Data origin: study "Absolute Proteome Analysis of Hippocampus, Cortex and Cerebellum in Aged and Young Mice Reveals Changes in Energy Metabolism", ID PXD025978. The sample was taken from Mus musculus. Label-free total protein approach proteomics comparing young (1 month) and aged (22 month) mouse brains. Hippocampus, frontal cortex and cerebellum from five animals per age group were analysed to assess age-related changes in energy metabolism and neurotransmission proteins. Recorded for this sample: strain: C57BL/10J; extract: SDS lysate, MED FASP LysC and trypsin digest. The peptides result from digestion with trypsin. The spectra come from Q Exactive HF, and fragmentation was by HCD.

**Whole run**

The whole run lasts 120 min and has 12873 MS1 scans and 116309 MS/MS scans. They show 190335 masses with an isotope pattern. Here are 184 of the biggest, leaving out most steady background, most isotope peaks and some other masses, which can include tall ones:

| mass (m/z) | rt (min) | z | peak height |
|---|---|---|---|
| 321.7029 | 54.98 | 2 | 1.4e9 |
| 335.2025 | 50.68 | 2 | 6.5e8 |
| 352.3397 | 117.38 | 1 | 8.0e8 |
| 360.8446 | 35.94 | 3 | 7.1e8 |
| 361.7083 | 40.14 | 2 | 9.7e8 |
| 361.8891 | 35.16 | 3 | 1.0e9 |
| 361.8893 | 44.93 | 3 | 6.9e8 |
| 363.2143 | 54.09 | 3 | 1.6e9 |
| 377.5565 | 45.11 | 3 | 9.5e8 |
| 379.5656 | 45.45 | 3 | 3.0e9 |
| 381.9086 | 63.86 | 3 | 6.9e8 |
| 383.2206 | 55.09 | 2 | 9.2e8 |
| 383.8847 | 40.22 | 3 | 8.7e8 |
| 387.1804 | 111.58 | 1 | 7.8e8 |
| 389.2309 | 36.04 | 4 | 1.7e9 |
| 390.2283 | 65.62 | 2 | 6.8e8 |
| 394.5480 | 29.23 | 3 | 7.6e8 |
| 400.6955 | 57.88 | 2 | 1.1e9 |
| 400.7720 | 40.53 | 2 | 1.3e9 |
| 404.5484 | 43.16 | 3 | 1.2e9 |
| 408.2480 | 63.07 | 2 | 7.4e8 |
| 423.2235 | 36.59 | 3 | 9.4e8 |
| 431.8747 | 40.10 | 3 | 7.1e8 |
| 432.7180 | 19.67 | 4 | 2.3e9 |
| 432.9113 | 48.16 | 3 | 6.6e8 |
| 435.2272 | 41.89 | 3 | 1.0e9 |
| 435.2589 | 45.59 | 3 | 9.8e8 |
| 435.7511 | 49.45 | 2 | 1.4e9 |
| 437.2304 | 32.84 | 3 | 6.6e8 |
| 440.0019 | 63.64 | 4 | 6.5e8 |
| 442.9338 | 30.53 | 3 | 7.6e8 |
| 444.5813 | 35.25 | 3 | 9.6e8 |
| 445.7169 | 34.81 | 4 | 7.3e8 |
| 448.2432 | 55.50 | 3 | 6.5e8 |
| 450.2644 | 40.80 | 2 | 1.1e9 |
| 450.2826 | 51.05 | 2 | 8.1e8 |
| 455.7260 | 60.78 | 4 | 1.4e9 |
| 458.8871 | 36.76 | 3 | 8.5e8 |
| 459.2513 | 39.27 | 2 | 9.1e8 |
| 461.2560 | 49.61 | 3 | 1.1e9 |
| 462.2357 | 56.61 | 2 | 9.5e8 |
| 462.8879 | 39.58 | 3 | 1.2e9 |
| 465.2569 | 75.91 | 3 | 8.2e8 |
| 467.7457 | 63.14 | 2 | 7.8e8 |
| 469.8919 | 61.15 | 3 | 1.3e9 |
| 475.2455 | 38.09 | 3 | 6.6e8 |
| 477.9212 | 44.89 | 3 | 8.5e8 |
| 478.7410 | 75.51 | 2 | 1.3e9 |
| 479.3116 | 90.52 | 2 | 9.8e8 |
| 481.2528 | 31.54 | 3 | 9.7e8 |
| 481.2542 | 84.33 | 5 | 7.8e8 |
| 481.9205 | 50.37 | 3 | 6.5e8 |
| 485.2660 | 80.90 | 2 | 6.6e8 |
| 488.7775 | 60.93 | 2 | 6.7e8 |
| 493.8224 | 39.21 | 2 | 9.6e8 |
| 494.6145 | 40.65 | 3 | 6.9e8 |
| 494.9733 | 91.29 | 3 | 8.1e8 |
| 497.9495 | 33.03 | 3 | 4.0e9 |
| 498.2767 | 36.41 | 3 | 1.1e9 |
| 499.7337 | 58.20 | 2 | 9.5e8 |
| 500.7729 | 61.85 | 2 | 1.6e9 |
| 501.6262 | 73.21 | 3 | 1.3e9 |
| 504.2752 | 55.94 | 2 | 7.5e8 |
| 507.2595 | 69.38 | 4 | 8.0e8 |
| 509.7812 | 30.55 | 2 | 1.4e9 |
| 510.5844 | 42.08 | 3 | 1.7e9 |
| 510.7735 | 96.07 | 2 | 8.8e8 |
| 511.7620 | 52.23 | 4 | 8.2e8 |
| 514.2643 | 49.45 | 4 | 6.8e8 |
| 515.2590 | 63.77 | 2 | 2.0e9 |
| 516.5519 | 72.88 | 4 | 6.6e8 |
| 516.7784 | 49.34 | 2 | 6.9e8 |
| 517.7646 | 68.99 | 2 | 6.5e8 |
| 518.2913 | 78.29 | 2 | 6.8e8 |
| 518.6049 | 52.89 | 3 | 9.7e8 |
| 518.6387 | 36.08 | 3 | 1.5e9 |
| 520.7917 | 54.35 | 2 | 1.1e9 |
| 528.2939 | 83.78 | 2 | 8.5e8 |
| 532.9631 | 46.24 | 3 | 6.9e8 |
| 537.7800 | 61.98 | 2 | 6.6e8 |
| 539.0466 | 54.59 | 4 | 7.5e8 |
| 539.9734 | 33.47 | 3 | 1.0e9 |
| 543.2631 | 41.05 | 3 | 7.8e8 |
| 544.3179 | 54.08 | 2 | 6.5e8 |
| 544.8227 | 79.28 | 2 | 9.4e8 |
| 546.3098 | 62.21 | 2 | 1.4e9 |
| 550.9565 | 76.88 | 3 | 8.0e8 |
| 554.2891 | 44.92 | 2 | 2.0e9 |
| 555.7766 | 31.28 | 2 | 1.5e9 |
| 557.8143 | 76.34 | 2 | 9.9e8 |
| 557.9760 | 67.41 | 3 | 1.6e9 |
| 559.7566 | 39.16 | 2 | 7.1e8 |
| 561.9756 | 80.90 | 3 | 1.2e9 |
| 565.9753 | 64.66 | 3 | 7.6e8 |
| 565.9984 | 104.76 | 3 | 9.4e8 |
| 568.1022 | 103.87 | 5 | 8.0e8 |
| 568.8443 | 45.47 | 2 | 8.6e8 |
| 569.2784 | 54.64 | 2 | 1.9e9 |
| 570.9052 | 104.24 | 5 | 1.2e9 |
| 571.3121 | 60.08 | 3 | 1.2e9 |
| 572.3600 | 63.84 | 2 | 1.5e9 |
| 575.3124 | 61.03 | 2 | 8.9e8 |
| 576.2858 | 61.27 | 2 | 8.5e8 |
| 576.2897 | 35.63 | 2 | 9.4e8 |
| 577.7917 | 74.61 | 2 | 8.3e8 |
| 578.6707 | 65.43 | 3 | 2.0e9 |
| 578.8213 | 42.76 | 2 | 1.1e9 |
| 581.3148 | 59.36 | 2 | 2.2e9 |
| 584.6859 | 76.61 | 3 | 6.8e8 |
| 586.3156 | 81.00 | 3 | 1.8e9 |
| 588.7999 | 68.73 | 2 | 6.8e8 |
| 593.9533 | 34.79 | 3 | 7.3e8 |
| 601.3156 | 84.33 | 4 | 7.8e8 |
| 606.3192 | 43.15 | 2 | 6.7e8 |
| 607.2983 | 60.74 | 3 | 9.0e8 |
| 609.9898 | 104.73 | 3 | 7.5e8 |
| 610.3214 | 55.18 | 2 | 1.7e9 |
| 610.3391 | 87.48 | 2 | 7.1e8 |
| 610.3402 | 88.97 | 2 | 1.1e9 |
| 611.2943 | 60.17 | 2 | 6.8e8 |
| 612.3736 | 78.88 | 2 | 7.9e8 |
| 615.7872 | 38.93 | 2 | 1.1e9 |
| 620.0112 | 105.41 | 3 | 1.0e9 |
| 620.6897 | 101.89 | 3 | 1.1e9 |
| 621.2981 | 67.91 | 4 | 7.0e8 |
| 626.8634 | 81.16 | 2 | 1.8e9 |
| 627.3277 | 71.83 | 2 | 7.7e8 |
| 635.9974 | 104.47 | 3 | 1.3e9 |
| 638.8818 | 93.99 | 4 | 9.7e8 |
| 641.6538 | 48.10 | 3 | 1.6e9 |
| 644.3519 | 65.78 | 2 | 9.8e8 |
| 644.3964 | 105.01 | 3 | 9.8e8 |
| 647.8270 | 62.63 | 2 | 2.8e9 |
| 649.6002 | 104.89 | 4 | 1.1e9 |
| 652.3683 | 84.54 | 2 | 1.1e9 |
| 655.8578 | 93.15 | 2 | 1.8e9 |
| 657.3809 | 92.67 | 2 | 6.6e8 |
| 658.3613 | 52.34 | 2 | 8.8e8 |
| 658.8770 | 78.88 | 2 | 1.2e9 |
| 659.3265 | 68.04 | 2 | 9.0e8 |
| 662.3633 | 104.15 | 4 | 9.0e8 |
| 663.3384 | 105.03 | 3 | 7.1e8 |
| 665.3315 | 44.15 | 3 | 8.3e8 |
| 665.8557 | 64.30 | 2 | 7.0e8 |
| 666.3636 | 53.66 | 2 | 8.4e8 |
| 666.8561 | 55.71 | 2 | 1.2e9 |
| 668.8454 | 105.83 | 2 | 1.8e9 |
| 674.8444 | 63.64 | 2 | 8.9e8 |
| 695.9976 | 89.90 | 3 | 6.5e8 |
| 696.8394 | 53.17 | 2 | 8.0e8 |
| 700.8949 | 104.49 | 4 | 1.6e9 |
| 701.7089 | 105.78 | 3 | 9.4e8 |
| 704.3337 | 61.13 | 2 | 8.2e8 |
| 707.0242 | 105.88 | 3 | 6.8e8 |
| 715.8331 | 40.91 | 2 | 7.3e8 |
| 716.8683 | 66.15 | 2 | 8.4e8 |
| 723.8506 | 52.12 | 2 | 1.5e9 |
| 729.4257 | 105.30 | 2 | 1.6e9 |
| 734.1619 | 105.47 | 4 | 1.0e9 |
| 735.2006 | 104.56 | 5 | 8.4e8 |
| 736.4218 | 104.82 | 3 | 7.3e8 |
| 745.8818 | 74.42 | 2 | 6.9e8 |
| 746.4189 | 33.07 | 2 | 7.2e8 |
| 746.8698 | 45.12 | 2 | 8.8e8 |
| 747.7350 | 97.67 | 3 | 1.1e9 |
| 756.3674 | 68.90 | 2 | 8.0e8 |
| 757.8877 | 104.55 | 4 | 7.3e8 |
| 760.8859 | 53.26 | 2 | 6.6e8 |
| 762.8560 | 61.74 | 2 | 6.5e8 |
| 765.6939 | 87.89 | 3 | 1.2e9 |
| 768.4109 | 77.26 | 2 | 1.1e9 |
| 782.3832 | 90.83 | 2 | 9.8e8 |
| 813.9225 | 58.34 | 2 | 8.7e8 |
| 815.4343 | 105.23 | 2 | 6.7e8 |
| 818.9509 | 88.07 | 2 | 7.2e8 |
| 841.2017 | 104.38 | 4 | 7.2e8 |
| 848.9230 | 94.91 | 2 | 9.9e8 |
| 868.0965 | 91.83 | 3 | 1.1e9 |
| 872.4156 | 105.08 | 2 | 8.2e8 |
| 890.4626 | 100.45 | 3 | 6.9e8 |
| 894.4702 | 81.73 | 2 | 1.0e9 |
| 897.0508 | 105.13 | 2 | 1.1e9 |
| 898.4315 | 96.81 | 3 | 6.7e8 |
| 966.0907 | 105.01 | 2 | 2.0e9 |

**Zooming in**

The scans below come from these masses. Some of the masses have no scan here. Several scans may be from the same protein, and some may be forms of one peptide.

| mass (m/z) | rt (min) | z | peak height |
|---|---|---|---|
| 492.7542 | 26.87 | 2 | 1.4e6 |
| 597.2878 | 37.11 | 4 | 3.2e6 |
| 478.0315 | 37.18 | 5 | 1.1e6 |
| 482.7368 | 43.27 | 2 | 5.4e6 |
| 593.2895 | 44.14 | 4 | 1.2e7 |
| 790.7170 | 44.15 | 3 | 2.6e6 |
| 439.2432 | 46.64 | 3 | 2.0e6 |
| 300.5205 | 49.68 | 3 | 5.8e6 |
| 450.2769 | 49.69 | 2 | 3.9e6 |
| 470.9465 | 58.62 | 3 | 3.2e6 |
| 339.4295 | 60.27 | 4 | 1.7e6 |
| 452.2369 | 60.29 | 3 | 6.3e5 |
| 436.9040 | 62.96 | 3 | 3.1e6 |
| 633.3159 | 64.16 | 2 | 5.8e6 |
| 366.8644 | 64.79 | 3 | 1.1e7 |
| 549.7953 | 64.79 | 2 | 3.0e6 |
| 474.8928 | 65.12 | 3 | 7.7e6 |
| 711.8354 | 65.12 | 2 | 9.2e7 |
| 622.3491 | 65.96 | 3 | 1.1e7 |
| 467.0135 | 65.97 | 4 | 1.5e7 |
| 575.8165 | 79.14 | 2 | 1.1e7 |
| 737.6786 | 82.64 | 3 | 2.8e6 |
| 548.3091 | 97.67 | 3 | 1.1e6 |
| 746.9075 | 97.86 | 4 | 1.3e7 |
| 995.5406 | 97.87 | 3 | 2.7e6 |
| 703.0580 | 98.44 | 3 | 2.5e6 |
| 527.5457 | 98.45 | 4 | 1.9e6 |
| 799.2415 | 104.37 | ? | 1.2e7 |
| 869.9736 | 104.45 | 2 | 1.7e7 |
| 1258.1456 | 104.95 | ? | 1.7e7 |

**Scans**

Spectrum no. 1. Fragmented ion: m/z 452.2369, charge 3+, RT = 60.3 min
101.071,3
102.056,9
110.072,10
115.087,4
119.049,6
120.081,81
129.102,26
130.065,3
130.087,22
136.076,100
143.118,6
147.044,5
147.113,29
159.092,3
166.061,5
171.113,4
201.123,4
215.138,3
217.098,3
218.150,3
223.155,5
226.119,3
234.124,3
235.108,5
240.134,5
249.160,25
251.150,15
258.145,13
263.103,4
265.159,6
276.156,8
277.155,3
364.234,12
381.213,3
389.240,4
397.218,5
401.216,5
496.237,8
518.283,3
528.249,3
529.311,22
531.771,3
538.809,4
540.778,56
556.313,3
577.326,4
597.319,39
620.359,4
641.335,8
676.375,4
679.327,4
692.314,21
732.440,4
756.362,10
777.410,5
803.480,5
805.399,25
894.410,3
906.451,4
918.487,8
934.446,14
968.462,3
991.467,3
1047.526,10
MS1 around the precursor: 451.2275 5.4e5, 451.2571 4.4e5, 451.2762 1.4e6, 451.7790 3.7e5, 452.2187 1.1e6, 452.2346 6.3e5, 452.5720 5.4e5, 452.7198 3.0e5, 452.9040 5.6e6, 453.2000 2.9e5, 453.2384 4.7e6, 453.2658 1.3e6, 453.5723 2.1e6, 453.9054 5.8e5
Likeliest peptide: IHIPDCFPERK (very strong)
Source protein: BTB/POZ domain-containing protein KCTD8 (Kctd8, Q50H33)
Marked peaks:
120.081,immonium F
147.113,y1
129.102,y1-H2O
529.311,y4
130.087,y1-NH3
251.150,b2
364.234,b3
110.072,immonium H
102.056,immonium E
496.237,y8²⁺
265.159,y4²⁺
223.155,a2
676.375,y5
679.327,b6
991.467,y8
894.410,y7

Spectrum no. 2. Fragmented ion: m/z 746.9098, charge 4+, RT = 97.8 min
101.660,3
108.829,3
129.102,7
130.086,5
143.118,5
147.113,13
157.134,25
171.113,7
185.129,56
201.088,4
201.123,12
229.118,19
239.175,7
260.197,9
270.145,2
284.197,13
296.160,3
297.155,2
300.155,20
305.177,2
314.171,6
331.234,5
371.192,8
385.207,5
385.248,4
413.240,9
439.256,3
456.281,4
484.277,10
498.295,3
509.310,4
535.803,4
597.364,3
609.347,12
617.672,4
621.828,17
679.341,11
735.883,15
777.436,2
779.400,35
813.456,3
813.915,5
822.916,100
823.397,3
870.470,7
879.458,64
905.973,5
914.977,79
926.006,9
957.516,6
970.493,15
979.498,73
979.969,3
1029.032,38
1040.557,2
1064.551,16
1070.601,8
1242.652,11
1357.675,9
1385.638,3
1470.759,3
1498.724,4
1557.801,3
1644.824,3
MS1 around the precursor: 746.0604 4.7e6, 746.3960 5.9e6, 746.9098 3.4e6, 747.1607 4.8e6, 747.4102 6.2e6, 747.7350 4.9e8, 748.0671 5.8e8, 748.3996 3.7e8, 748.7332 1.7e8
Likeliest peptide: RVAGPQPAQTGAPQGSLGEYLFERLTLK (strong)
Source protein: Ferritin light chain 1 (Ftl1, P29391)
Marked peaks:
147.113,y1
609.347,b6
926.006,y16²⁺
260.197,y2
129.102,y1-H2O
130.086,y1-NH3
617.672,y16³⁺
813.456,y14²⁺
777.436,b8
1040.557,y19²⁺
305.177,b6²⁺
Probably mixed in: LAVEALSSLDGDLSGRYYALK, 3+, precursor 747.73. Ions: b2 185.129, b3 284.197, y3 331.234, b4 413.240, b5 484.277, b6 597.364, y8 957.516, y9 1070.601, y11 1242.652, y12 1357.675, y13 1470.759, y14 1557.801, y15 1644.824

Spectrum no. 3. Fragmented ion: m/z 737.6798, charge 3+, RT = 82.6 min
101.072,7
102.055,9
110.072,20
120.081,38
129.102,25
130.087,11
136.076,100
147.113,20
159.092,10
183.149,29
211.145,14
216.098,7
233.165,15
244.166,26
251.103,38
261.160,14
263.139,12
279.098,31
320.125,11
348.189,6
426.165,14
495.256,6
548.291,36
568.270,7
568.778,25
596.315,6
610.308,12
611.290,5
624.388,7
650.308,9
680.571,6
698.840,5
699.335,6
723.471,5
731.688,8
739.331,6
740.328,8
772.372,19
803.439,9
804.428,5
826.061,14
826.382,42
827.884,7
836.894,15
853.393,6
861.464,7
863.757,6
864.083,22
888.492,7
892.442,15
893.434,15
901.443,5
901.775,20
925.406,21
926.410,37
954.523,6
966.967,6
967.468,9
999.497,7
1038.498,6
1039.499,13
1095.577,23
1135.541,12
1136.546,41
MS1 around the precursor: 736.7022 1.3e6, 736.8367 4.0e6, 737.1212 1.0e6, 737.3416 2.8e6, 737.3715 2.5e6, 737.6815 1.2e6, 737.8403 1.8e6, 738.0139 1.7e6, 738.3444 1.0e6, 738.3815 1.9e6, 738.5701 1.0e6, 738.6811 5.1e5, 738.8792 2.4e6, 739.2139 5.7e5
Likeliest peptide: DYFLEFEGDPHCLRDVQK (strong)
Source protein: Guanine nucleotide-binding protein subunit alpha-13 (Gna13, P27601)
Marked peaks:
136.076,immonium Y
251.103,a2
120.081,immonium F
548.291,y9²⁺
279.098,b2
129.102,y1-H2O
1095.577,y9
110.072,immonium H
147.113,y1
772.372,y13²⁺
893.434,y15²⁺
233.165,int(FL-CO)
836.894,y14²⁺
261.160,int(FL)
426.165,b3
1039.499,y17-H2O²⁺
130.087,y1-NH3
102.055,immonium E
967.468,y16²⁺ isotope
827.884,y14-H2O²⁺
861.464,y7
101.072,immonium Q
699.335,y17³⁺
966.967,y16²⁺
698.840,y12²⁺
Probably mixed in: SSYPIWEDFNSK, 2+, precursor 736.84. Ions: y3 348.189, y4 495.256, y6 739.331, y7 925.406, y8 1038.498, y9 1135.541

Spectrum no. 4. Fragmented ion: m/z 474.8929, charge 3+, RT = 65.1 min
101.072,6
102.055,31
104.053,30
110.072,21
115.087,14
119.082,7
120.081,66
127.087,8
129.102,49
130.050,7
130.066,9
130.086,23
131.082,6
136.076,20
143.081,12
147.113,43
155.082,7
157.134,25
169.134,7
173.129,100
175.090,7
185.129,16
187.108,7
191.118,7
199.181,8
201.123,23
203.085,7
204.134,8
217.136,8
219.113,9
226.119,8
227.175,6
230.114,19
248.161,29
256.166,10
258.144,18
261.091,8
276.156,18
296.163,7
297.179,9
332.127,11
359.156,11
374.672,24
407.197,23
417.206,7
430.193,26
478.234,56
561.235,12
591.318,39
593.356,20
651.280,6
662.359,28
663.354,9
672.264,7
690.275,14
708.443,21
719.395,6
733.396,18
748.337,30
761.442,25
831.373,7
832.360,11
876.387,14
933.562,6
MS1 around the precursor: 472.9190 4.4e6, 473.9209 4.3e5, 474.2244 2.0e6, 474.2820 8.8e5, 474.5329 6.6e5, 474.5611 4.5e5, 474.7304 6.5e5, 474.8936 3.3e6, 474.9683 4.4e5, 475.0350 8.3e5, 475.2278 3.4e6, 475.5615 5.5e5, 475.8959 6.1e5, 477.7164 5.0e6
Likeliest peptide: TQEAMEAALAMEK (very strong)
Source protein: Ferritin light chain 1 (Ftl1, P29391)
Marked peaks:
478.234,y4
129.102,y1-H2O
147.113,y1
591.318,y5
102.055,immonium E
104.053,immonium M
662.359,y6
430.193,b4
407.197,y3
130.086,y1-NH3
230.114,b2
258.144,y2-H2O
276.156,y2
733.396,y7
690.275,b6
561.235,b5
359.156,b3
832.360,b8
332.127,int(EAM)
256.166,int(AAL)
296.163,y5²⁺
672.264,b6-H2O
101.072,immonium Q

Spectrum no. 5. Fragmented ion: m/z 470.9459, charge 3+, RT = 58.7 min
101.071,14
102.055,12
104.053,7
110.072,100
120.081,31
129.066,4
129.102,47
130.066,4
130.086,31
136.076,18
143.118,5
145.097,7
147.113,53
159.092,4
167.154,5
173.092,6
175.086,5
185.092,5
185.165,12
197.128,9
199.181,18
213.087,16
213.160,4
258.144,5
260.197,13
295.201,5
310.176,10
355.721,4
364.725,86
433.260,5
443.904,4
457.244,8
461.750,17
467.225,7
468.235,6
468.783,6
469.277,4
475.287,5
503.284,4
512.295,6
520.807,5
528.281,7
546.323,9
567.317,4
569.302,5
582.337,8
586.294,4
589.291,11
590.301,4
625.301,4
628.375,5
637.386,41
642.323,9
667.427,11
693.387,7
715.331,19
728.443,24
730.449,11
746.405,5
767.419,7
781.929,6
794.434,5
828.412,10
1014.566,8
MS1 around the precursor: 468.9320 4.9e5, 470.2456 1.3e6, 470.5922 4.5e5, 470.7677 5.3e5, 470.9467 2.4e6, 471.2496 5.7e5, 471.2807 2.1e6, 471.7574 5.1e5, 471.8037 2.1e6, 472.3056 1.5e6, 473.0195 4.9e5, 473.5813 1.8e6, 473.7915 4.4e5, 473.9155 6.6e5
Likeliest peptide: HPRLLTFASQLK (very strong)
Source protein: Solute carrier family 12 member 6 (Slc12a6, Q924N4)
Marked peaks:
110.072,immonium H
147.113,y1
129.102,y1-H2O
637.386,y11²⁺
130.086,y1-NH3
120.081,immonium F
728.443,int(PRLLTF)
101.071,immonium Q
260.197,y2
546.323,y5
693.387,y6
468.783,b8²⁺
512.295,b9²⁺
794.434,y7
475.287,y4
433.260,b7²⁺
628.375,y11-H2O²⁺
567.317,b10-H2O²⁺
503.284,b9-H2O²⁺

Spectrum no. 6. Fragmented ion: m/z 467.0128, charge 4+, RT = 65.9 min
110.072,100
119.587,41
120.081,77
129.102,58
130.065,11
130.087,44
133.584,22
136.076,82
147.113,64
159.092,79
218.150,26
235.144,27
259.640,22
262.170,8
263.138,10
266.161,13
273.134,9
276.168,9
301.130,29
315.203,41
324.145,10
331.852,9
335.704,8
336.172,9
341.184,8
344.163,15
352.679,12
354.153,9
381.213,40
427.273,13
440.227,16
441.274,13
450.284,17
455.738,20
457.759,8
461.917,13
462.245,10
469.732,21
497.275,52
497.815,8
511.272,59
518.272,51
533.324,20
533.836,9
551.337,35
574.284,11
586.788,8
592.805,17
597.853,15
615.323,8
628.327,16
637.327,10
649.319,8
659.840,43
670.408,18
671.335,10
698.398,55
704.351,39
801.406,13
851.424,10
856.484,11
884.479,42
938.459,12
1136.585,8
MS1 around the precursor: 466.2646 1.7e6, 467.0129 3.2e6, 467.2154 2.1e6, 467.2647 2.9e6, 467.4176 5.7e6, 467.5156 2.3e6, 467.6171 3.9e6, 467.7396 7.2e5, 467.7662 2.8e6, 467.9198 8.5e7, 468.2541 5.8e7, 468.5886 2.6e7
Likeliest peptide: YVLIRVHLAEPSGDPAK (very strong)
Source protein: 14 kDa phosphohistidine phosphatase (Phpt1, Q9DAK9)
Marked peaks:
110.072,immonium H
136.076,immonium Y
147.113,y1
129.102,y1-H2O
497.275,y14³⁺
130.087,y1-NH3
315.203,y3
235.144,a2
218.150,y2
597.853,b10²⁺
441.274,b7²⁺
574.284,y6
263.138,b2
671.335,y7
336.172,y7²⁺
497.815,b8²⁺

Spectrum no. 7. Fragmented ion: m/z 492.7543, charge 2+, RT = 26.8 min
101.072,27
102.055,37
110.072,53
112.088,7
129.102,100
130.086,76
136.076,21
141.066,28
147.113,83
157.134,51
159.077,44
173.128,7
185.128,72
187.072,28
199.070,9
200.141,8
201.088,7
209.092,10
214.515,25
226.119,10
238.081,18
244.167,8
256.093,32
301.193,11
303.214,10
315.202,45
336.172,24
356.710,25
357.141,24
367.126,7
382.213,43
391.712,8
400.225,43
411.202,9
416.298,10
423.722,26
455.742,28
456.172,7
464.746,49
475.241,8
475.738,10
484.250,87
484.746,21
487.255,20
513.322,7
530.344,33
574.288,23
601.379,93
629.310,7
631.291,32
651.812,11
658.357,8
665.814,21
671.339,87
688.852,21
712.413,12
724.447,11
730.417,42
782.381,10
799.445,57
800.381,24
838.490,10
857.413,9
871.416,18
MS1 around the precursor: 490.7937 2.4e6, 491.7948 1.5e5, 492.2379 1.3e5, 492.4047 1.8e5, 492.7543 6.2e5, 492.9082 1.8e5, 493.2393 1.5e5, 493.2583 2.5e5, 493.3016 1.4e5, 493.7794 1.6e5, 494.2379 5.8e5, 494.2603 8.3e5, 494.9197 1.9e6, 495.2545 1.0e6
Against scan 6, this peptide measures about 880.53 Da lighter. Shared peaks include scan 6's y1, y3, y6, y7 and y7²⁺.
Likeliest peptide: LAEPSGDPAK (very strong)
Source protein: 14 kDa phosphohistidine phosphatase (Phpt1, Q9DAK9)
Marked peaks:
129.102,y1-H2O
671.339,y7
147.113,y1
130.086,y1-NH3
185.128,b2
157.134,a2
315.202,y3
102.055,immonium E
800.381,y8
357.141,int(PSGD)
336.172,y7²⁺
574.288,y6
487.255,y5
871.416,y9
782.381,y8-H2O
200.141,y2-H2O

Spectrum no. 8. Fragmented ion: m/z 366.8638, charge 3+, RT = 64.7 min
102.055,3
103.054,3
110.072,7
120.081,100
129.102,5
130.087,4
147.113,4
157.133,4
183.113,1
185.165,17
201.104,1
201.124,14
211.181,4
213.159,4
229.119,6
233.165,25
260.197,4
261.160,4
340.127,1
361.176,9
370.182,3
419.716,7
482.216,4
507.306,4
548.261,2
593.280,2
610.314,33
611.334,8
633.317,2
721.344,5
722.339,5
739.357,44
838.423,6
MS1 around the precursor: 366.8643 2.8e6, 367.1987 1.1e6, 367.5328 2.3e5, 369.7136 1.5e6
Likeliest peptide: FLVECFRGK (very strong)
Source protein: Guanine nucleotide-binding protein subunit alpha-13 (Gna13, P27601)
Marked peaks:
120.081,immonium F
610.314,y5
233.165,a2
185.165,int(LV-CO)
201.124,int(VE-CO)
361.176,y6-H2O²⁺
419.716,y7²⁺
229.119,int(VE)
838.423,y7
129.102,y1-H2O
721.344,b6-H2O
213.159,int(LV)
261.160,b2
147.113,y1
507.306,y4
130.087,y1-NH3
102.055,immonium E
370.182,y6²⁺

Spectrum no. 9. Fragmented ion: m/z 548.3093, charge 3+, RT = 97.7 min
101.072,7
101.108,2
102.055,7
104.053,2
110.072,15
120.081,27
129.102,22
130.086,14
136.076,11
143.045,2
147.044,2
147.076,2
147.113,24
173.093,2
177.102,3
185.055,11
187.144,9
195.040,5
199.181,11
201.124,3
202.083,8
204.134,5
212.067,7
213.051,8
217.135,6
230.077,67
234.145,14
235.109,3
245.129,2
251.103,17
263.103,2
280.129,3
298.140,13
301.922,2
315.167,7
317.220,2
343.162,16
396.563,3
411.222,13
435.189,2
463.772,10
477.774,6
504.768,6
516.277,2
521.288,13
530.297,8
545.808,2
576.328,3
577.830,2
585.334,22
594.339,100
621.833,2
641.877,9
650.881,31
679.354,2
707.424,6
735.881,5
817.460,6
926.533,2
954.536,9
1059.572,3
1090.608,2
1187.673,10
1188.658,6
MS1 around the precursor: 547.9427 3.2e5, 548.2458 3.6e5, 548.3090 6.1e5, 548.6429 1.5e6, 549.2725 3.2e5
Likeliest peptide: DNIIPFLRVFGHSK (strong)
Source protein: Solute carrier family 12 member 6 (Slc12a6, Q924N4)
Marked peaks:
594.339,y10²⁺
230.077,b2
650.881,y11²⁺
120.081,immonium F
147.113,y1
585.334,y10-H2O²⁺
129.102,y1-H2O
343.162,b3
110.072,immonium H
234.145,y2
130.086,y1-NH3
1187.673,y10
641.877,y11-H2O²⁺
213.051,b2-NH3
202.083,a2
315.167,a3
212.067,b2-H2O
217.135,int(PF-CO)
707.424,y12²⁺
177.102,y3-H2O²⁺
1090.608,y9
545.808,y9²⁺
245.129,int(PF)
101.108,immonium K

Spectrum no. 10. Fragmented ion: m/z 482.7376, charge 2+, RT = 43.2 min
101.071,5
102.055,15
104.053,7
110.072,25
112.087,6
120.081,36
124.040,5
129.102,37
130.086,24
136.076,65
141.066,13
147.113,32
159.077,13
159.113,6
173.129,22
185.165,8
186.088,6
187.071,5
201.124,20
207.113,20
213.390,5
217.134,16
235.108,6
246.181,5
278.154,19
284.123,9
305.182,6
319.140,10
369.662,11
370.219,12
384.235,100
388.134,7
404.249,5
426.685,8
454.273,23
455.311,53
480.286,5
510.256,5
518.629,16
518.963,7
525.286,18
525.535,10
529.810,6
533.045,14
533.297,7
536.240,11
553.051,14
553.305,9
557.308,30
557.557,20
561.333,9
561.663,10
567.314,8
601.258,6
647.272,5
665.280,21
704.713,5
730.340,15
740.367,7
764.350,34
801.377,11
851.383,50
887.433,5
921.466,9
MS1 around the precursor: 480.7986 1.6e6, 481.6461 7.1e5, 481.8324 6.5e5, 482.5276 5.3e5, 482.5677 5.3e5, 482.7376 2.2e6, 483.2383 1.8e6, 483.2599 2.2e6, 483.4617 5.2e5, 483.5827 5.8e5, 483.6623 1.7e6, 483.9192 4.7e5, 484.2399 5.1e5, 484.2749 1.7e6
Likeliest peptide: LSVEEEMK (very strong)
Source protein: BTB/POZ domain-containing protein KCTD8 (Kctd8, Q50H33)
Marked peaks:
851.383,y7
129.102,y1-H2O
764.350,y6
147.113,y1
130.086,y1-NH3
173.129,a2
665.280,y5
201.124,b2
278.154,y2
102.055,immonium E
536.240,y4
104.053,immonium M
388.134,int(EEE)
647.272,y5-H2O

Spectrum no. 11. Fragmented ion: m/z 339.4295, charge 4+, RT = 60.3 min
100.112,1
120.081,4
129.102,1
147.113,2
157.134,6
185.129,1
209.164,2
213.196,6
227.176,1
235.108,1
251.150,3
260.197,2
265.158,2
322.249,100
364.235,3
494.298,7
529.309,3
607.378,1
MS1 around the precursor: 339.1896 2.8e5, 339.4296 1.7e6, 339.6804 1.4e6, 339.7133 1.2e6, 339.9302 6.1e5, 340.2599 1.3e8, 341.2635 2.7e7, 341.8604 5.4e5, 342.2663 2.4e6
The same neutral mass as scan 1, at another charge and at about the same time. Recurring here: scan 1's b2, b3, y1, y4 and y4²⁺.
Likeliest peptide: IHIPDCFPERK (strong)
Source protein: BTB/POZ domain-containing protein KCTD8 (Kctd8, Q50H33)
Marked peaks:
120.081,immonium F
251.150,b2
529.309,y4
364.235,b3
265.158,y4²⁺
147.113,y1
129.102,y1-H2O

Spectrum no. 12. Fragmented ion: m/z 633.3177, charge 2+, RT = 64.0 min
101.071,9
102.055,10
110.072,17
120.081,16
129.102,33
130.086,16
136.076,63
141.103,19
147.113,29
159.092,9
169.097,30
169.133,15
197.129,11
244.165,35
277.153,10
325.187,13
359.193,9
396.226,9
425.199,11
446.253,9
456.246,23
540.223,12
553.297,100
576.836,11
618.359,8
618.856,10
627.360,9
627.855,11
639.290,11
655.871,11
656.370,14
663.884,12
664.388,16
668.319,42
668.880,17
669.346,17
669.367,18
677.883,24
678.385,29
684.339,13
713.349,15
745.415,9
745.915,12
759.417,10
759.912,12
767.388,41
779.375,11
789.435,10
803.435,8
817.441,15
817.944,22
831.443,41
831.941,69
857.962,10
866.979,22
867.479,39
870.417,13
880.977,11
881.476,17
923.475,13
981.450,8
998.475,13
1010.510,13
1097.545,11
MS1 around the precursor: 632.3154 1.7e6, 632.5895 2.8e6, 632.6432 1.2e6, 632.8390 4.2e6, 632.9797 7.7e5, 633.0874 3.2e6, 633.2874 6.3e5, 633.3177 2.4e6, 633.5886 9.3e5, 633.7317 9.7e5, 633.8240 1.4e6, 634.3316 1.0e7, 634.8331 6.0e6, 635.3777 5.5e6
Likeliest peptide: APVQWMPPPDK (strong)
Source protein: BTB/POZ domain-containing protein KCTD8 (Kctd8, Q50H33)
Marked peaks:
553.297,y5
129.102,y1-H2O
169.097,b2
147.113,y1
456.246,y4
141.103,a2
130.086,y1-NH3
713.349,b6
684.339,y6
998.475,y8
325.187,int(PVQ)
870.417,y7
1097.545,y9
277.153,y5²⁺
359.193,y3
101.071,immonium Q
396.226,b4
159.092,immonium W
981.450,y8-NH3

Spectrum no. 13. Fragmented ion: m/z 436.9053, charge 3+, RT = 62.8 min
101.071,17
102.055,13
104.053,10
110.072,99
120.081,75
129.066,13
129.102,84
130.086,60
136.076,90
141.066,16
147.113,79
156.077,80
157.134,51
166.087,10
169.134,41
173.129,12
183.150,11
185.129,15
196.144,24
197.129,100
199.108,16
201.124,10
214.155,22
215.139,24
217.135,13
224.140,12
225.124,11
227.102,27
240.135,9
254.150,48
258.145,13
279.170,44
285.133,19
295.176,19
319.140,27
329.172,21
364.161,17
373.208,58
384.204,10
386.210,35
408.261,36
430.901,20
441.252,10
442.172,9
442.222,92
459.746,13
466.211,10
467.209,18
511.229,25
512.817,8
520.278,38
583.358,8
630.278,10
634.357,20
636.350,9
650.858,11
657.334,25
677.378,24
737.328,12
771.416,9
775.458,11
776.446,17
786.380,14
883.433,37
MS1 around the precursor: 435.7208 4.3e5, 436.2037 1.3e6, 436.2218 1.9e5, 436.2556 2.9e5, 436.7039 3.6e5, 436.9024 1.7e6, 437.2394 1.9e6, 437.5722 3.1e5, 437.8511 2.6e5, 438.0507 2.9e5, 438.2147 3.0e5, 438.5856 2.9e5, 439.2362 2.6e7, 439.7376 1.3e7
Likeliest peptide: QLALPEHFPEK (very strong)
Source protein: BTB/POZ domain-containing protein KCTD8 (Kctd8, Q50H33)
Marked peaks:
110.072,immonium H
442.222,y7²⁺
129.102,y1-H2O
147.113,y1
120.081,immonium F
130.086,y1-NH3
373.208,y3
157.134,int(LA-CO)
520.278,y4
883.433,y7
408.261,b4-H2O
386.210,b7-H2O²⁺
227.102,int(PE)
511.229,int(PEHF)
657.334,y5
214.155,a2
329.172,y5²⁺
430.901,p-H2O³⁺
634.357,b6-H2O
285.133,int(HF)
295.176,b3-H2O
101.071,a1
364.161,int(PEH)
199.108,int(PE-CO)
185.129,int(LA)
786.380,y6
102.055,immonium E
258.145,y2-H2O
459.746,b8-H2O²⁺
224.140,b2-H2O
737.328,int(PEHFPE)
225.124,b2-NH3
771.416,b7-H2O

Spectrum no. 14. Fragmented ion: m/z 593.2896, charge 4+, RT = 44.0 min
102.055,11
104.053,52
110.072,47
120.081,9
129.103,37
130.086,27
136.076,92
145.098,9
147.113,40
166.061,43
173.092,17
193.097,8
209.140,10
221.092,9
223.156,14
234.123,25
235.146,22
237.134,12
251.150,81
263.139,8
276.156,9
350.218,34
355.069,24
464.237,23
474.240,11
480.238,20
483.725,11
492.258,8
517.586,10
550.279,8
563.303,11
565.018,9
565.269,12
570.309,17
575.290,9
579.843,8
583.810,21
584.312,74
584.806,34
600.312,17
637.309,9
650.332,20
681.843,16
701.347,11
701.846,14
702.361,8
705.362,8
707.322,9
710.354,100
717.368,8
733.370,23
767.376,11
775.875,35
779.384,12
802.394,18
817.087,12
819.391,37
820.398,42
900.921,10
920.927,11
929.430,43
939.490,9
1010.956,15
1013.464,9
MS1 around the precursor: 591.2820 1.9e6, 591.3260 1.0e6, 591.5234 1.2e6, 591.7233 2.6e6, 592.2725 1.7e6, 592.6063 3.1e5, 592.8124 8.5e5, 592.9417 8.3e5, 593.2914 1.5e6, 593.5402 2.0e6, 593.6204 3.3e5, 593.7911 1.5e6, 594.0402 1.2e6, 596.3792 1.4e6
Likeliest peptide: IHVYGYSMGYGRAQHSVSTEK (very strong)
Source protein: 14 kDa phosphohistidine phosphatase (Phpt1, Q9DAK9)
Marked peaks:
710.354,y13²⁺
136.076,immonium Y
251.150,b2
104.053,immonium M
110.072,immonium H
929.430,y17²⁺
820.398,b7
147.113,y1
129.103,y1-H2O
819.391,y15²⁺
775.875,y14²⁺
350.218,b3
130.086,y1-NH3
733.370,b6
464.237,y4
650.332,y6
802.394,b7-H2O
600.312,y11²⁺
570.309,b5
681.843,y12²⁺
1010.956,y18²⁺
223.156,a2
701.846,y13-NH3²⁺
237.134,int(HV)
565.269,y20⁴⁺ isotope
102.055,immonium E
563.303,y5
701.347,y13-H2O²⁺
920.927,y17-NH3²⁺
209.140,int(HV-CO)
517.586,y14³⁺
900.921,y16²⁺
565.018,y20⁴⁺
276.156,y2
221.092,int(YG)
193.097,int(YG-CO)
263.139,y7³⁺

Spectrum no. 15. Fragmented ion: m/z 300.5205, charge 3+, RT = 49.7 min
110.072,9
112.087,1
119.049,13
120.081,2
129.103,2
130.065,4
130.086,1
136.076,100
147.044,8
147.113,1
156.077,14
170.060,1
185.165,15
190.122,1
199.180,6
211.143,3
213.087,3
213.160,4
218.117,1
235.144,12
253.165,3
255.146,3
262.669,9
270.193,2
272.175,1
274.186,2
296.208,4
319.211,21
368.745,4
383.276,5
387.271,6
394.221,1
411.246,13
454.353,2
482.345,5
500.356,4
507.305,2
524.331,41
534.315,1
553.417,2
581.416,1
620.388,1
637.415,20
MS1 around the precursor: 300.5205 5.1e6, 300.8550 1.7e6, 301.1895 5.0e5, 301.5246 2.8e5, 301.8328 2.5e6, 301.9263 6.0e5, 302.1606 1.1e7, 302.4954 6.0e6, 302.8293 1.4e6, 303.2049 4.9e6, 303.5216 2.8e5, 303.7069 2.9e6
Likeliest peptide: YVLIRVH (very strong)
Source protein: 14 kDa phosphohistidine phosphatase (Phpt1, Q9DAK9)
Marked peaks:
136.076,immonium Y
524.331,y4
319.211,y5²⁺
637.415,y5
185.165,int(VL-CO)
156.077,y1
411.246,y3
235.144,a2
110.072,immonium H
262.669,y4²⁺
383.276,int(LIR)
482.345,int(VLIR)
213.160,int(VL)
368.745,y6²⁺
255.146,y2
507.305,y4-NH3
270.193,int(IR)
394.221,y3-NH3
620.388,y5-NH3
112.087,immonium R-NH3

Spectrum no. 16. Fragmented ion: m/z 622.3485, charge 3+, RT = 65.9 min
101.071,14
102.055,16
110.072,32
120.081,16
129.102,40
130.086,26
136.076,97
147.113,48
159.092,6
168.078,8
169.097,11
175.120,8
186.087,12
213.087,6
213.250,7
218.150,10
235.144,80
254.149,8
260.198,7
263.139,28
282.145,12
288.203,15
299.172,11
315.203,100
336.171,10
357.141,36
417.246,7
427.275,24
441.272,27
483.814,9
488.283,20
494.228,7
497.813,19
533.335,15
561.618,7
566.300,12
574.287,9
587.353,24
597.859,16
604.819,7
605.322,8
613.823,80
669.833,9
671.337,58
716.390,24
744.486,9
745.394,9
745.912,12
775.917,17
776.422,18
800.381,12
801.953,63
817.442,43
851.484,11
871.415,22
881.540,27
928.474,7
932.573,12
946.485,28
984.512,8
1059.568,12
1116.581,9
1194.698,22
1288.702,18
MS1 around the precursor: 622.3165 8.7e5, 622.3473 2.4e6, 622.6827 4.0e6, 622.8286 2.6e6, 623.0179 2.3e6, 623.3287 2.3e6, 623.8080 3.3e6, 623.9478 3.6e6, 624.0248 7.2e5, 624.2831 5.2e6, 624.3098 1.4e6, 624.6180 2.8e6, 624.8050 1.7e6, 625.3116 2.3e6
The same neutral mass as scan 6, at another charge and at about the same time. Recurring here: scan 6's b8²⁺, b10²⁺, y1, y2, y3, y6, y7 and y7²⁺.
Likeliest peptide: YVLIRVHLAEPSGDPAK (very strong)
Source protein: 14 kDa phosphohistidine phosphatase (Phpt1, Q9DAK9)
Marked peaks:
315.203,y3
136.076,immonium Y
235.144,a2
801.953,y15²⁺
671.337,y7
147.113,y1
129.102,y1-H2O
357.141,int(PSGD)
110.072,immonium H
263.139,b2
441.272,b7²⁺
881.540,b7
130.086,y1-NH3
1194.698,b10
871.415,y9
497.813,b8²⁺
776.422,b14²⁺ isotope
775.917,b14²⁺
597.859,b10²⁺
102.055,immonium E
533.335,b9²⁺
800.381,y8
851.484,y16²⁺
169.097,int(PA)
218.150,y2
336.171,y7²⁺
744.486,b6
574.287,y6
984.512,y10
213.087,int(DP)
Probably mixed in: QGLETEVAELR, 2+, precursor 622.83. Ions: y1 175.120, b2 186.087, y2 288.203, b3 299.172, y3 417.246, y4 488.283, y5 587.353, y6 716.390, y7 817.442, y8 946.485, y9 1059.568

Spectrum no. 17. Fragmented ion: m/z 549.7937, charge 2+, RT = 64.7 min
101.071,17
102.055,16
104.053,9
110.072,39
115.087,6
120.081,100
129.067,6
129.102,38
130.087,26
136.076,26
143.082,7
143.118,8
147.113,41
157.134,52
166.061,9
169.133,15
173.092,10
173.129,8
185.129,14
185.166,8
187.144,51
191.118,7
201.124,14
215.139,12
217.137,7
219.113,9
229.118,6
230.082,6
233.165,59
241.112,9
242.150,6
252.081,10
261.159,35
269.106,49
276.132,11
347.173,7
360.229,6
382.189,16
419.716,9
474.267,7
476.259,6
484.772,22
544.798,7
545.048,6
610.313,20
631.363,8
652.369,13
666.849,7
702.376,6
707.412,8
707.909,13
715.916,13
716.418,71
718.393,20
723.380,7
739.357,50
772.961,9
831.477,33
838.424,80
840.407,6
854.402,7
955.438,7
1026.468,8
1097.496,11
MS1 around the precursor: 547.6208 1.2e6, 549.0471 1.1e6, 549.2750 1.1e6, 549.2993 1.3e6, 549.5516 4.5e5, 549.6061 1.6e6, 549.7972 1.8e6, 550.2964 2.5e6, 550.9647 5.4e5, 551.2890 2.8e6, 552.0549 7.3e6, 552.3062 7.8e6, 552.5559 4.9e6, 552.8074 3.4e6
The same neutral mass as scan 8, at another charge and at about the same time. Recurring here: that scan's b2, y1, y5, y7 and y7²⁺.
Likeliest peptide: FLVECFRGK (very strong)
Source protein: Guanine nucleotide-binding protein subunit alpha-13 (Gna13, P27601)
Marked peaks:
120.081,immonium F
838.424,y7
233.165,a2
739.357,b6
147.113,y1
129.102,y1-H2O
261.159,b2
130.087,y1-NH3
610.313,y5
102.055,immonium E
419.716,y7²⁺
476.259,y8²⁺
360.229,b3

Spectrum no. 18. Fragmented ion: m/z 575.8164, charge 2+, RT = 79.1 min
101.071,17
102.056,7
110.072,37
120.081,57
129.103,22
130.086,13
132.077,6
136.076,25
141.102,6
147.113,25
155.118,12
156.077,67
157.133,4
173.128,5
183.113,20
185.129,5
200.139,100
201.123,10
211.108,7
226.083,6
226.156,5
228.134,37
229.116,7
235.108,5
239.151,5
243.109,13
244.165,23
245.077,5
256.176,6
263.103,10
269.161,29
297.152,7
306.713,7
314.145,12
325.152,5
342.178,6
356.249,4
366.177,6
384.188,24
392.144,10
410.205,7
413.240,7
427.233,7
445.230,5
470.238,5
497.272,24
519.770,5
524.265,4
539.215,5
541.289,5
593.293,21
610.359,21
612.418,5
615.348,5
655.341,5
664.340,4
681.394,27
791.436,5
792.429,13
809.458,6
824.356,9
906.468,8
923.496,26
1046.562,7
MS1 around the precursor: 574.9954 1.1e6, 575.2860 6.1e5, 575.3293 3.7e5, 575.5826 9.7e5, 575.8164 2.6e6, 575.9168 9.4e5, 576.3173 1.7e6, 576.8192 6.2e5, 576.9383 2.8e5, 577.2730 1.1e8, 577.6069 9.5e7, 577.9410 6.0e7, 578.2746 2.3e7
Likeliest peptide: NLNQALLDLH (very strong)
Source protein: Ferritin light chain 1 (Ftl1, P29391)
Marked peaks:
200.139,a2
156.077,y1
110.072,immonium H
228.134,b2
269.161,y2
681.394,y6
923.496,y8
384.188,y3
497.272,y4
610.359,y5
101.071,immonium Q
243.109,int(NQ)
792.429,y7-NH3
314.145,int(NQA)
201.123,int(LD-CO)
906.468,y8-NH3
413.240,int(ALLD)
211.108,b2-NH3
427.233,int(LNQA)
229.116,int(LD)
809.458,y7
366.177,y3-H2O
342.178,b3
325.152,b3-NH3
185.129,int(AL)
470.238,b4
791.436,y7-H2O
157.133,int(AL-CO)

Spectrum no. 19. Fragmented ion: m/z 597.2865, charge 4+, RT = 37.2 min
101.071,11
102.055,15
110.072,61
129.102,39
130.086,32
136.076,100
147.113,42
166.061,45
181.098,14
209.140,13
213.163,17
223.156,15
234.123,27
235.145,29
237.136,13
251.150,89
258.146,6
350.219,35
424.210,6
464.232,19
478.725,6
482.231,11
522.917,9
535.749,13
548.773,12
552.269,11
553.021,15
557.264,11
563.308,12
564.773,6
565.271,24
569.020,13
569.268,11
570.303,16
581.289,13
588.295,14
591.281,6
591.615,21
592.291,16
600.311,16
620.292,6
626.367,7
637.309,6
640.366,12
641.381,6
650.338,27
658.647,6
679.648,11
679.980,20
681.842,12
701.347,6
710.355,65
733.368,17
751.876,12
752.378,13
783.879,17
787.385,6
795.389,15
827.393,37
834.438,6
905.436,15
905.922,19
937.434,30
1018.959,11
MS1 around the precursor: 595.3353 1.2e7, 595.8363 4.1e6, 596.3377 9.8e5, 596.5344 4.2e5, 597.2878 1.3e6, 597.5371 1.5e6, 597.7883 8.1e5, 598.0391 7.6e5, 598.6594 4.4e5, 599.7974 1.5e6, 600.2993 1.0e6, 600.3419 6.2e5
Against scan 14, this peptide measures about 15.99 Da heavier. The peaks in common include that scan's b6, y1, y4, y5, y6, y11²⁺, y12²⁺ and y13²⁺. Moved by the same mass, divided by the ion's charge: that scan's y14²⁺ to 783.879, y14³⁺ to 522.917, y15²⁺ to 827.393, y17²⁺ to 937.434, y18²⁺ to 1018.959.
Likeliest peptide: IHVYGYSM[Oxidation]GYGRAQHSVSTEK (very strong)
Source protein: 14 kDa phosphohistidine phosphatase (Phpt1, Q9DAK9)
Marked peaks:
136.076,immonium Y
251.150,b2
710.355,y13²⁺
110.072,immonium H
147.113,y1
129.102,y1-H2O
827.393,y15²⁺
350.219,b3
130.086,y1-NH3
937.434,y17²⁺
650.338,y6
679.980,y18³⁺ isotope
464.232,y4
733.368,b6
783.879,y14²⁺
600.311,y11²⁺
570.303,b5
102.055,immonium E
223.156,a2
905.436,y17-CH4SO²⁺
795.389,y15-CH4SO²⁺
237.136,int(HV)
581.289,p-CH4SO⁴⁺
209.140,int(HV-CO)
752.378,y14-CH4SO²⁺ isotope
569.020,y20⁴⁺
751.876,y14-CH4SO²⁺
681.842,y12²⁺
563.308,y5
101.071,immonium Q
569.268,y20⁴⁺ isotope
1018.959,y18²⁺
679.648,y18³⁺
522.917,y14³⁺
701.347,y13-H2O²⁺
787.385,y7
258.146,y2-H2O

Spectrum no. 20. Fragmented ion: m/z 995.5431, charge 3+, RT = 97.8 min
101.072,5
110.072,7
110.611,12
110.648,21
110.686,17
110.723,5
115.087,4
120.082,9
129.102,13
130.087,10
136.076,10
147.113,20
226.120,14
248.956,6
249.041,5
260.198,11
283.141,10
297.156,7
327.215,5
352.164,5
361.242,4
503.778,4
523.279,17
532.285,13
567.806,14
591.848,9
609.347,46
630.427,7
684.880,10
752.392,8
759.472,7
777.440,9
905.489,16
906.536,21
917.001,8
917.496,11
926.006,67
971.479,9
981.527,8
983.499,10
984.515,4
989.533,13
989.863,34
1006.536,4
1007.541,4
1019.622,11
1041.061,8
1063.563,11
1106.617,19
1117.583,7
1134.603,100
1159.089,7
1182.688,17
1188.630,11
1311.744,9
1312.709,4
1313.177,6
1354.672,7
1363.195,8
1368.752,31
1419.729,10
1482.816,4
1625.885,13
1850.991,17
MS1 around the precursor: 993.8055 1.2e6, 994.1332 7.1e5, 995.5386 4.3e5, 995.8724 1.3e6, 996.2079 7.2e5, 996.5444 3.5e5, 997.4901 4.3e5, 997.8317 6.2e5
Same neutral mass as scan 2, in a different charge state and at about the same time. Shared peaks include that scan's b6, b8, y1, y2 and y16²⁺.
Likeliest peptide: RVAGPQPAQTGAPQGSLGEYLFERLTLK (very strong)
Source protein: Ferritin light chain 1 (Ftl1, P29391)
Marked peaks:
1134.603,b12
926.006,y16²⁺
609.347,b6
989.863,p-NH3³⁺
1368.752,y11
906.536,y7
147.113,y1
1850.991,y16
1182.688,y9
523.279,b11-H2O²⁺
905.489,b9
226.120,int(PQ)
567.806,b12²⁺
989.533,p-H2O³⁺
532.285,b11²⁺
129.102,y1-H2O
1625.885,y14
1063.563,b11
917.496,y16-NH3²⁺
260.198,y2
1019.622,y8
1188.630,y22²⁺
983.499,b20²⁺
130.087,y1-NH3
1419.729,b27²⁺
136.076,immonium Y
283.141,int(GPQ)
684.880,y11²⁺
777.440,b8
120.082,immonium F
591.848,y9²⁺
1311.744,y10
1363.195,b26²⁺
752.392,b16²⁺
981.527,y18-NH3²⁺
917.001,y16-H2O²⁺
630.427,y5
1117.583,b12-NH3
759.472,y6
297.156,int(QPA)
1354.672,b26-NH3²⁺
101.072,immonium Q
327.215,b3
1007.541,b10 isotope
1006.536,b10
503.778,b10²⁺
361.242,y3

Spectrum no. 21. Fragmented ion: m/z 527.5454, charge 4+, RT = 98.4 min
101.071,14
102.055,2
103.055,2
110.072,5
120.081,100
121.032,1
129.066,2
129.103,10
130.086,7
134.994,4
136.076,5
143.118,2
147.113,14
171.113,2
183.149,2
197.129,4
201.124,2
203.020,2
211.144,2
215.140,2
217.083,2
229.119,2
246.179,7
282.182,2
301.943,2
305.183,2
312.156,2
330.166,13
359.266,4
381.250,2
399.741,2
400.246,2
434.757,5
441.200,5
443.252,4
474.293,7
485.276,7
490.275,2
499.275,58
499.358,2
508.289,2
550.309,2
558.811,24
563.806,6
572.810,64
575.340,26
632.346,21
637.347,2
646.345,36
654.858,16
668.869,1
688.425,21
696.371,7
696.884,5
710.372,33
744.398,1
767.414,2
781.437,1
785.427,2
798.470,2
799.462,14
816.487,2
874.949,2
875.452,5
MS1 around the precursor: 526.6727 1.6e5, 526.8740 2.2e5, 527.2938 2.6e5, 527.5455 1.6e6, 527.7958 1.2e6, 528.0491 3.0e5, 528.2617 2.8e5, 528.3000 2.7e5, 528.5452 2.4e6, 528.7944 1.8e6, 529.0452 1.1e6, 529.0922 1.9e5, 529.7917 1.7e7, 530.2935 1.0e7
Likeliest peptide: ERLLREAEFFQLTDLVK (very strong)
Source protein: BTB/POZ domain-containing protein KCTD8 (Kctd8, Q50H33)
Marked peaks:
120.081,immonium F
572.810,b9²⁺
499.275,b8²⁺
646.345,b10²⁺
710.372,b11²⁺
575.340,y5
688.425,y6
101.071,immonium Q
799.462,y7-NH3
147.113,y1
330.166,int(LTD)
129.103,y1-H2O
474.293,y4
246.179,y2
130.086,y1-NH3
563.806,b9-H2O²⁺
434.757,b7²⁺
359.266,y3
197.129,int(LT-H2O)
443.252,int(LTDL)
816.487,y7
217.083,int(TD)
215.140,int(LT)
229.119,int(DL)
102.055,a1
201.124,int(DL-CO)
399.741,y7-H2O²⁺
874.949,b14²⁺
798.470,y7-H2O
490.275,b8-H2O²⁺
312.156,int(LTD-H2O)

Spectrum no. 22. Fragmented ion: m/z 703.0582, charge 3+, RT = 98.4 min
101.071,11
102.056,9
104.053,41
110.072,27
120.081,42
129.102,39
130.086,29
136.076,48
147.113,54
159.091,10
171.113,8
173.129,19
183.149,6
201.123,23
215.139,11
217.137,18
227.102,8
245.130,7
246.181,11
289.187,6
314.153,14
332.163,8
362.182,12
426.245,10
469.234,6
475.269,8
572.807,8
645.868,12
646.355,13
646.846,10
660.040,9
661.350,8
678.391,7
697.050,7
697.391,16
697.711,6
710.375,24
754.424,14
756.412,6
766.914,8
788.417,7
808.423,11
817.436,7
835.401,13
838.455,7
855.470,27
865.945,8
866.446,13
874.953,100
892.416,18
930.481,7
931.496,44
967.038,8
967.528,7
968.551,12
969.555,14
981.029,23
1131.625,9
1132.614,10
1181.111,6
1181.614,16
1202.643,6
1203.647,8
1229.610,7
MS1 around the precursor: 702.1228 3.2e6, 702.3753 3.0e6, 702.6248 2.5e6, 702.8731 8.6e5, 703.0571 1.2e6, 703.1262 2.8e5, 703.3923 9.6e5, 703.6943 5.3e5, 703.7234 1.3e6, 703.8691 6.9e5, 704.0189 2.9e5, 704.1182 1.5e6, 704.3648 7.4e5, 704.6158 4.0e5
The same neutral mass as scan 21, in a different charge state and at about the same time. The peaks in common include scan 21's b9²⁺, b11²⁺, b14²⁺, y1 and y2.
Likeliest peptide: ERLLREAEFFQLTDLVK (very strong)
Source protein: BTB/POZ domain-containing protein KCTD8 (Kctd8, Q50H33)
Marked peaks:
874.953,b14²⁺
147.113,y1
931.496,b15²⁺
120.081,immonium F
129.102,y1-H2O
130.086,y1-NH3
710.375,b11²⁺
981.029,b16²⁺
866.446,b14-NH3²⁺
101.071,immonium Q
808.423,b13-H2O²⁺
215.139,int(LT)
246.181,y2
646.846,y11-H2O²⁺
426.245,b7-NH3²⁺
102.056,a1
660.040,y16³⁺
766.914,b12²⁺
865.945,b14-H2O²⁺
572.807,b9²⁺
697.050,p-H2O³⁺
817.436,b13²⁺
Probably mixed in: LSMLSGELEQRASTVAYLTSQLHAAK, 4+, precursor 701.87. Ions: b2 201.123, y3 289.187, b3 332.163, y7 754.424, y8 855.470, y9 968.551

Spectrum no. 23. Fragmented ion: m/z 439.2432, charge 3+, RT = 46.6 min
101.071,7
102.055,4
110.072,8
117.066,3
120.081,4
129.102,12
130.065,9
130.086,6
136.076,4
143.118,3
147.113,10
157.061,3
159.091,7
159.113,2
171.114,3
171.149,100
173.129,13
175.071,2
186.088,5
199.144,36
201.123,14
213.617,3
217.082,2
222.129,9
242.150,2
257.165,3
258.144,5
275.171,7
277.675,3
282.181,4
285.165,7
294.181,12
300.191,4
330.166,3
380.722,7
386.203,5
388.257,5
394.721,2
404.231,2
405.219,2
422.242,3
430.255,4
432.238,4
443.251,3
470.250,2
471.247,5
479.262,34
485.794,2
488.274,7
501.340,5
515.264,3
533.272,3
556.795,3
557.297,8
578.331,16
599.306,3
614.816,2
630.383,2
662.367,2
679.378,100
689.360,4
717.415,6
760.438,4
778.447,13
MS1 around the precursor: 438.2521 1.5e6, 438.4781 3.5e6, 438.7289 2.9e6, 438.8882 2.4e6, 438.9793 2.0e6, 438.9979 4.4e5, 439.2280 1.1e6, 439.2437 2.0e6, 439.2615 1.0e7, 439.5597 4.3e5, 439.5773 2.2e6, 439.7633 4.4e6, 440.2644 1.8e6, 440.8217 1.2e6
Likeliest peptide: RQWQSELLQK (strong)
Source protein: BTB/POZ domain-containing protein KCTD8 (Kctd8, Q50H33)
Marked peaks:
129.102,y1-H2O
147.113,y1
285.165,b2
101.071,immonium Q
275.171,y2
159.091,immonium W
717.415,y6
130.086,y1-NH3
258.144,y2-NH3
501.340,y4
471.247,b3
388.257,y3
102.055,immonium E
599.306,b4
443.251,a3
630.383,y5
Probably mixed in: VVTVGQFK, 2+, precursor 439.26. Ions: b2 199.144, y2 294.181, b3 300.191, y3 422.242, y4 479.262, y5 578.331, y6 679.378, y7 778.447

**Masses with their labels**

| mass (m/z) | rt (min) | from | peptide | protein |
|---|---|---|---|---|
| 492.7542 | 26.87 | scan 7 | LAEPSGDPAK | Phpt1 |
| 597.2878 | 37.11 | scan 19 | IHVYGYSM[Oxidation]GYGRAQHSVSTEK | Phpt1 |
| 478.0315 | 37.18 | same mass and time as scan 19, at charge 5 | IHVYGYSM[Oxidation]GYGRAQHSVSTEK | Phpt1 |
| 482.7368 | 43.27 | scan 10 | LSVEEEMK | Kctd8 |
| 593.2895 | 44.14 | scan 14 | IHVYGYSMGYGRAQHSVSTEK | Phpt1 |
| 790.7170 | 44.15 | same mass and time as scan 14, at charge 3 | IHVYGYSMGYGRAQHSVSTEK | Phpt1 |
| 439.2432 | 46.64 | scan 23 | RQWQSELLQK | Kctd8 |
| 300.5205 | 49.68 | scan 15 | YVLIRVH | Phpt1 |
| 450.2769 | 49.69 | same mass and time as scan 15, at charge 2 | YVLIRVH | Phpt1 |
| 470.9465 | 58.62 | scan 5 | HPRLLTFASQLK | Slc12a6 |
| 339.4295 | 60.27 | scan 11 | IHIPDCFPERK | Kctd8 |
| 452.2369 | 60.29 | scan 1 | IHIPDCFPERK | Kctd8 |
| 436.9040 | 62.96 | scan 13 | QLALPEHFPEK | Kctd8 |
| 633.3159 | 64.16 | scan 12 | APVQWMPPPDK | Kctd8 |
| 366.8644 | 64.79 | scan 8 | FLVECFRGK | Gna13 |
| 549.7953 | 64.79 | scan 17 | FLVECFRGK | Gna13 |
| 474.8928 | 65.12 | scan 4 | TQEAMEAALAMEK | Ftl1 |
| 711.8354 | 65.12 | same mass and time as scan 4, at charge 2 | TQEAMEAALAMEK | Ftl1 |
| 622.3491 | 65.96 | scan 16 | YVLIRVHLAEPSGDPAK | Phpt1 |
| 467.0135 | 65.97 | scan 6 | YVLIRVHLAEPSGDPAK | Phpt1 |
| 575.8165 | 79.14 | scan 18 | NLNQALLDLH | Ftl1 |
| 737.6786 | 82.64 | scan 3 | DYFLEFEGDPHCLRDVQK | Gna13 |
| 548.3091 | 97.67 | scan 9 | DNIIPFLRVFGHSK | Slc12a6 |
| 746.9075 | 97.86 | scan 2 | RVAGPQPAQTGAPQGSLGEYLFERLTLK | Ftl1 |
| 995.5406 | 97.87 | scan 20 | RVAGPQPAQTGAPQGSLGEYLFERLTLK | Ftl1 |
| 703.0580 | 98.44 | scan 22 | ERLLREAEFFQLTDLVK | Kctd8 |
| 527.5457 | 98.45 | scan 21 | ERLLREAEFFQLTDLVK | Kctd8 |
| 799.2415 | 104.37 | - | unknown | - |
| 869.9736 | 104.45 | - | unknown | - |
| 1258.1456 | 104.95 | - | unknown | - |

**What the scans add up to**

- Scans 1, 10, 11, 12, 13, 21, 22 and 23: 6 peptides of BTB/POZ domain-containing protein KCTD8 (Kctd8, Q50H33). These scans cover residues 117-144, 399-409, 437-444 and 453-473 of its 476 residues.
- Scans 2, 4, 18 and 20: 3 peptides of Ferritin light chain 1 (Ftl1, P29391). These scans cover residues 93-115 and 154-181 of its 183 residues.
- Scans 3, 8 and 17: 2 peptides of Guanine nucleotide-binding protein subunit alpha-13 (Gna13, P27601). These scans cover residues 307-333 of its 377 residues.
- Scans 5 and 9: 2 peptides of Solute carrier family 12 member 6 (Slc12a6, Q924N4). These scans cover residues 601-614 and 773-784 of its 1150 residues.
- Scans 6, 7, 14, 15, 16 and 19: 4 peptides of 14 kDa phosphohistidine phosphatase (Phpt1, Q9DAK9). These scans cover residues 21-37 and 87-107 of its 124 residues.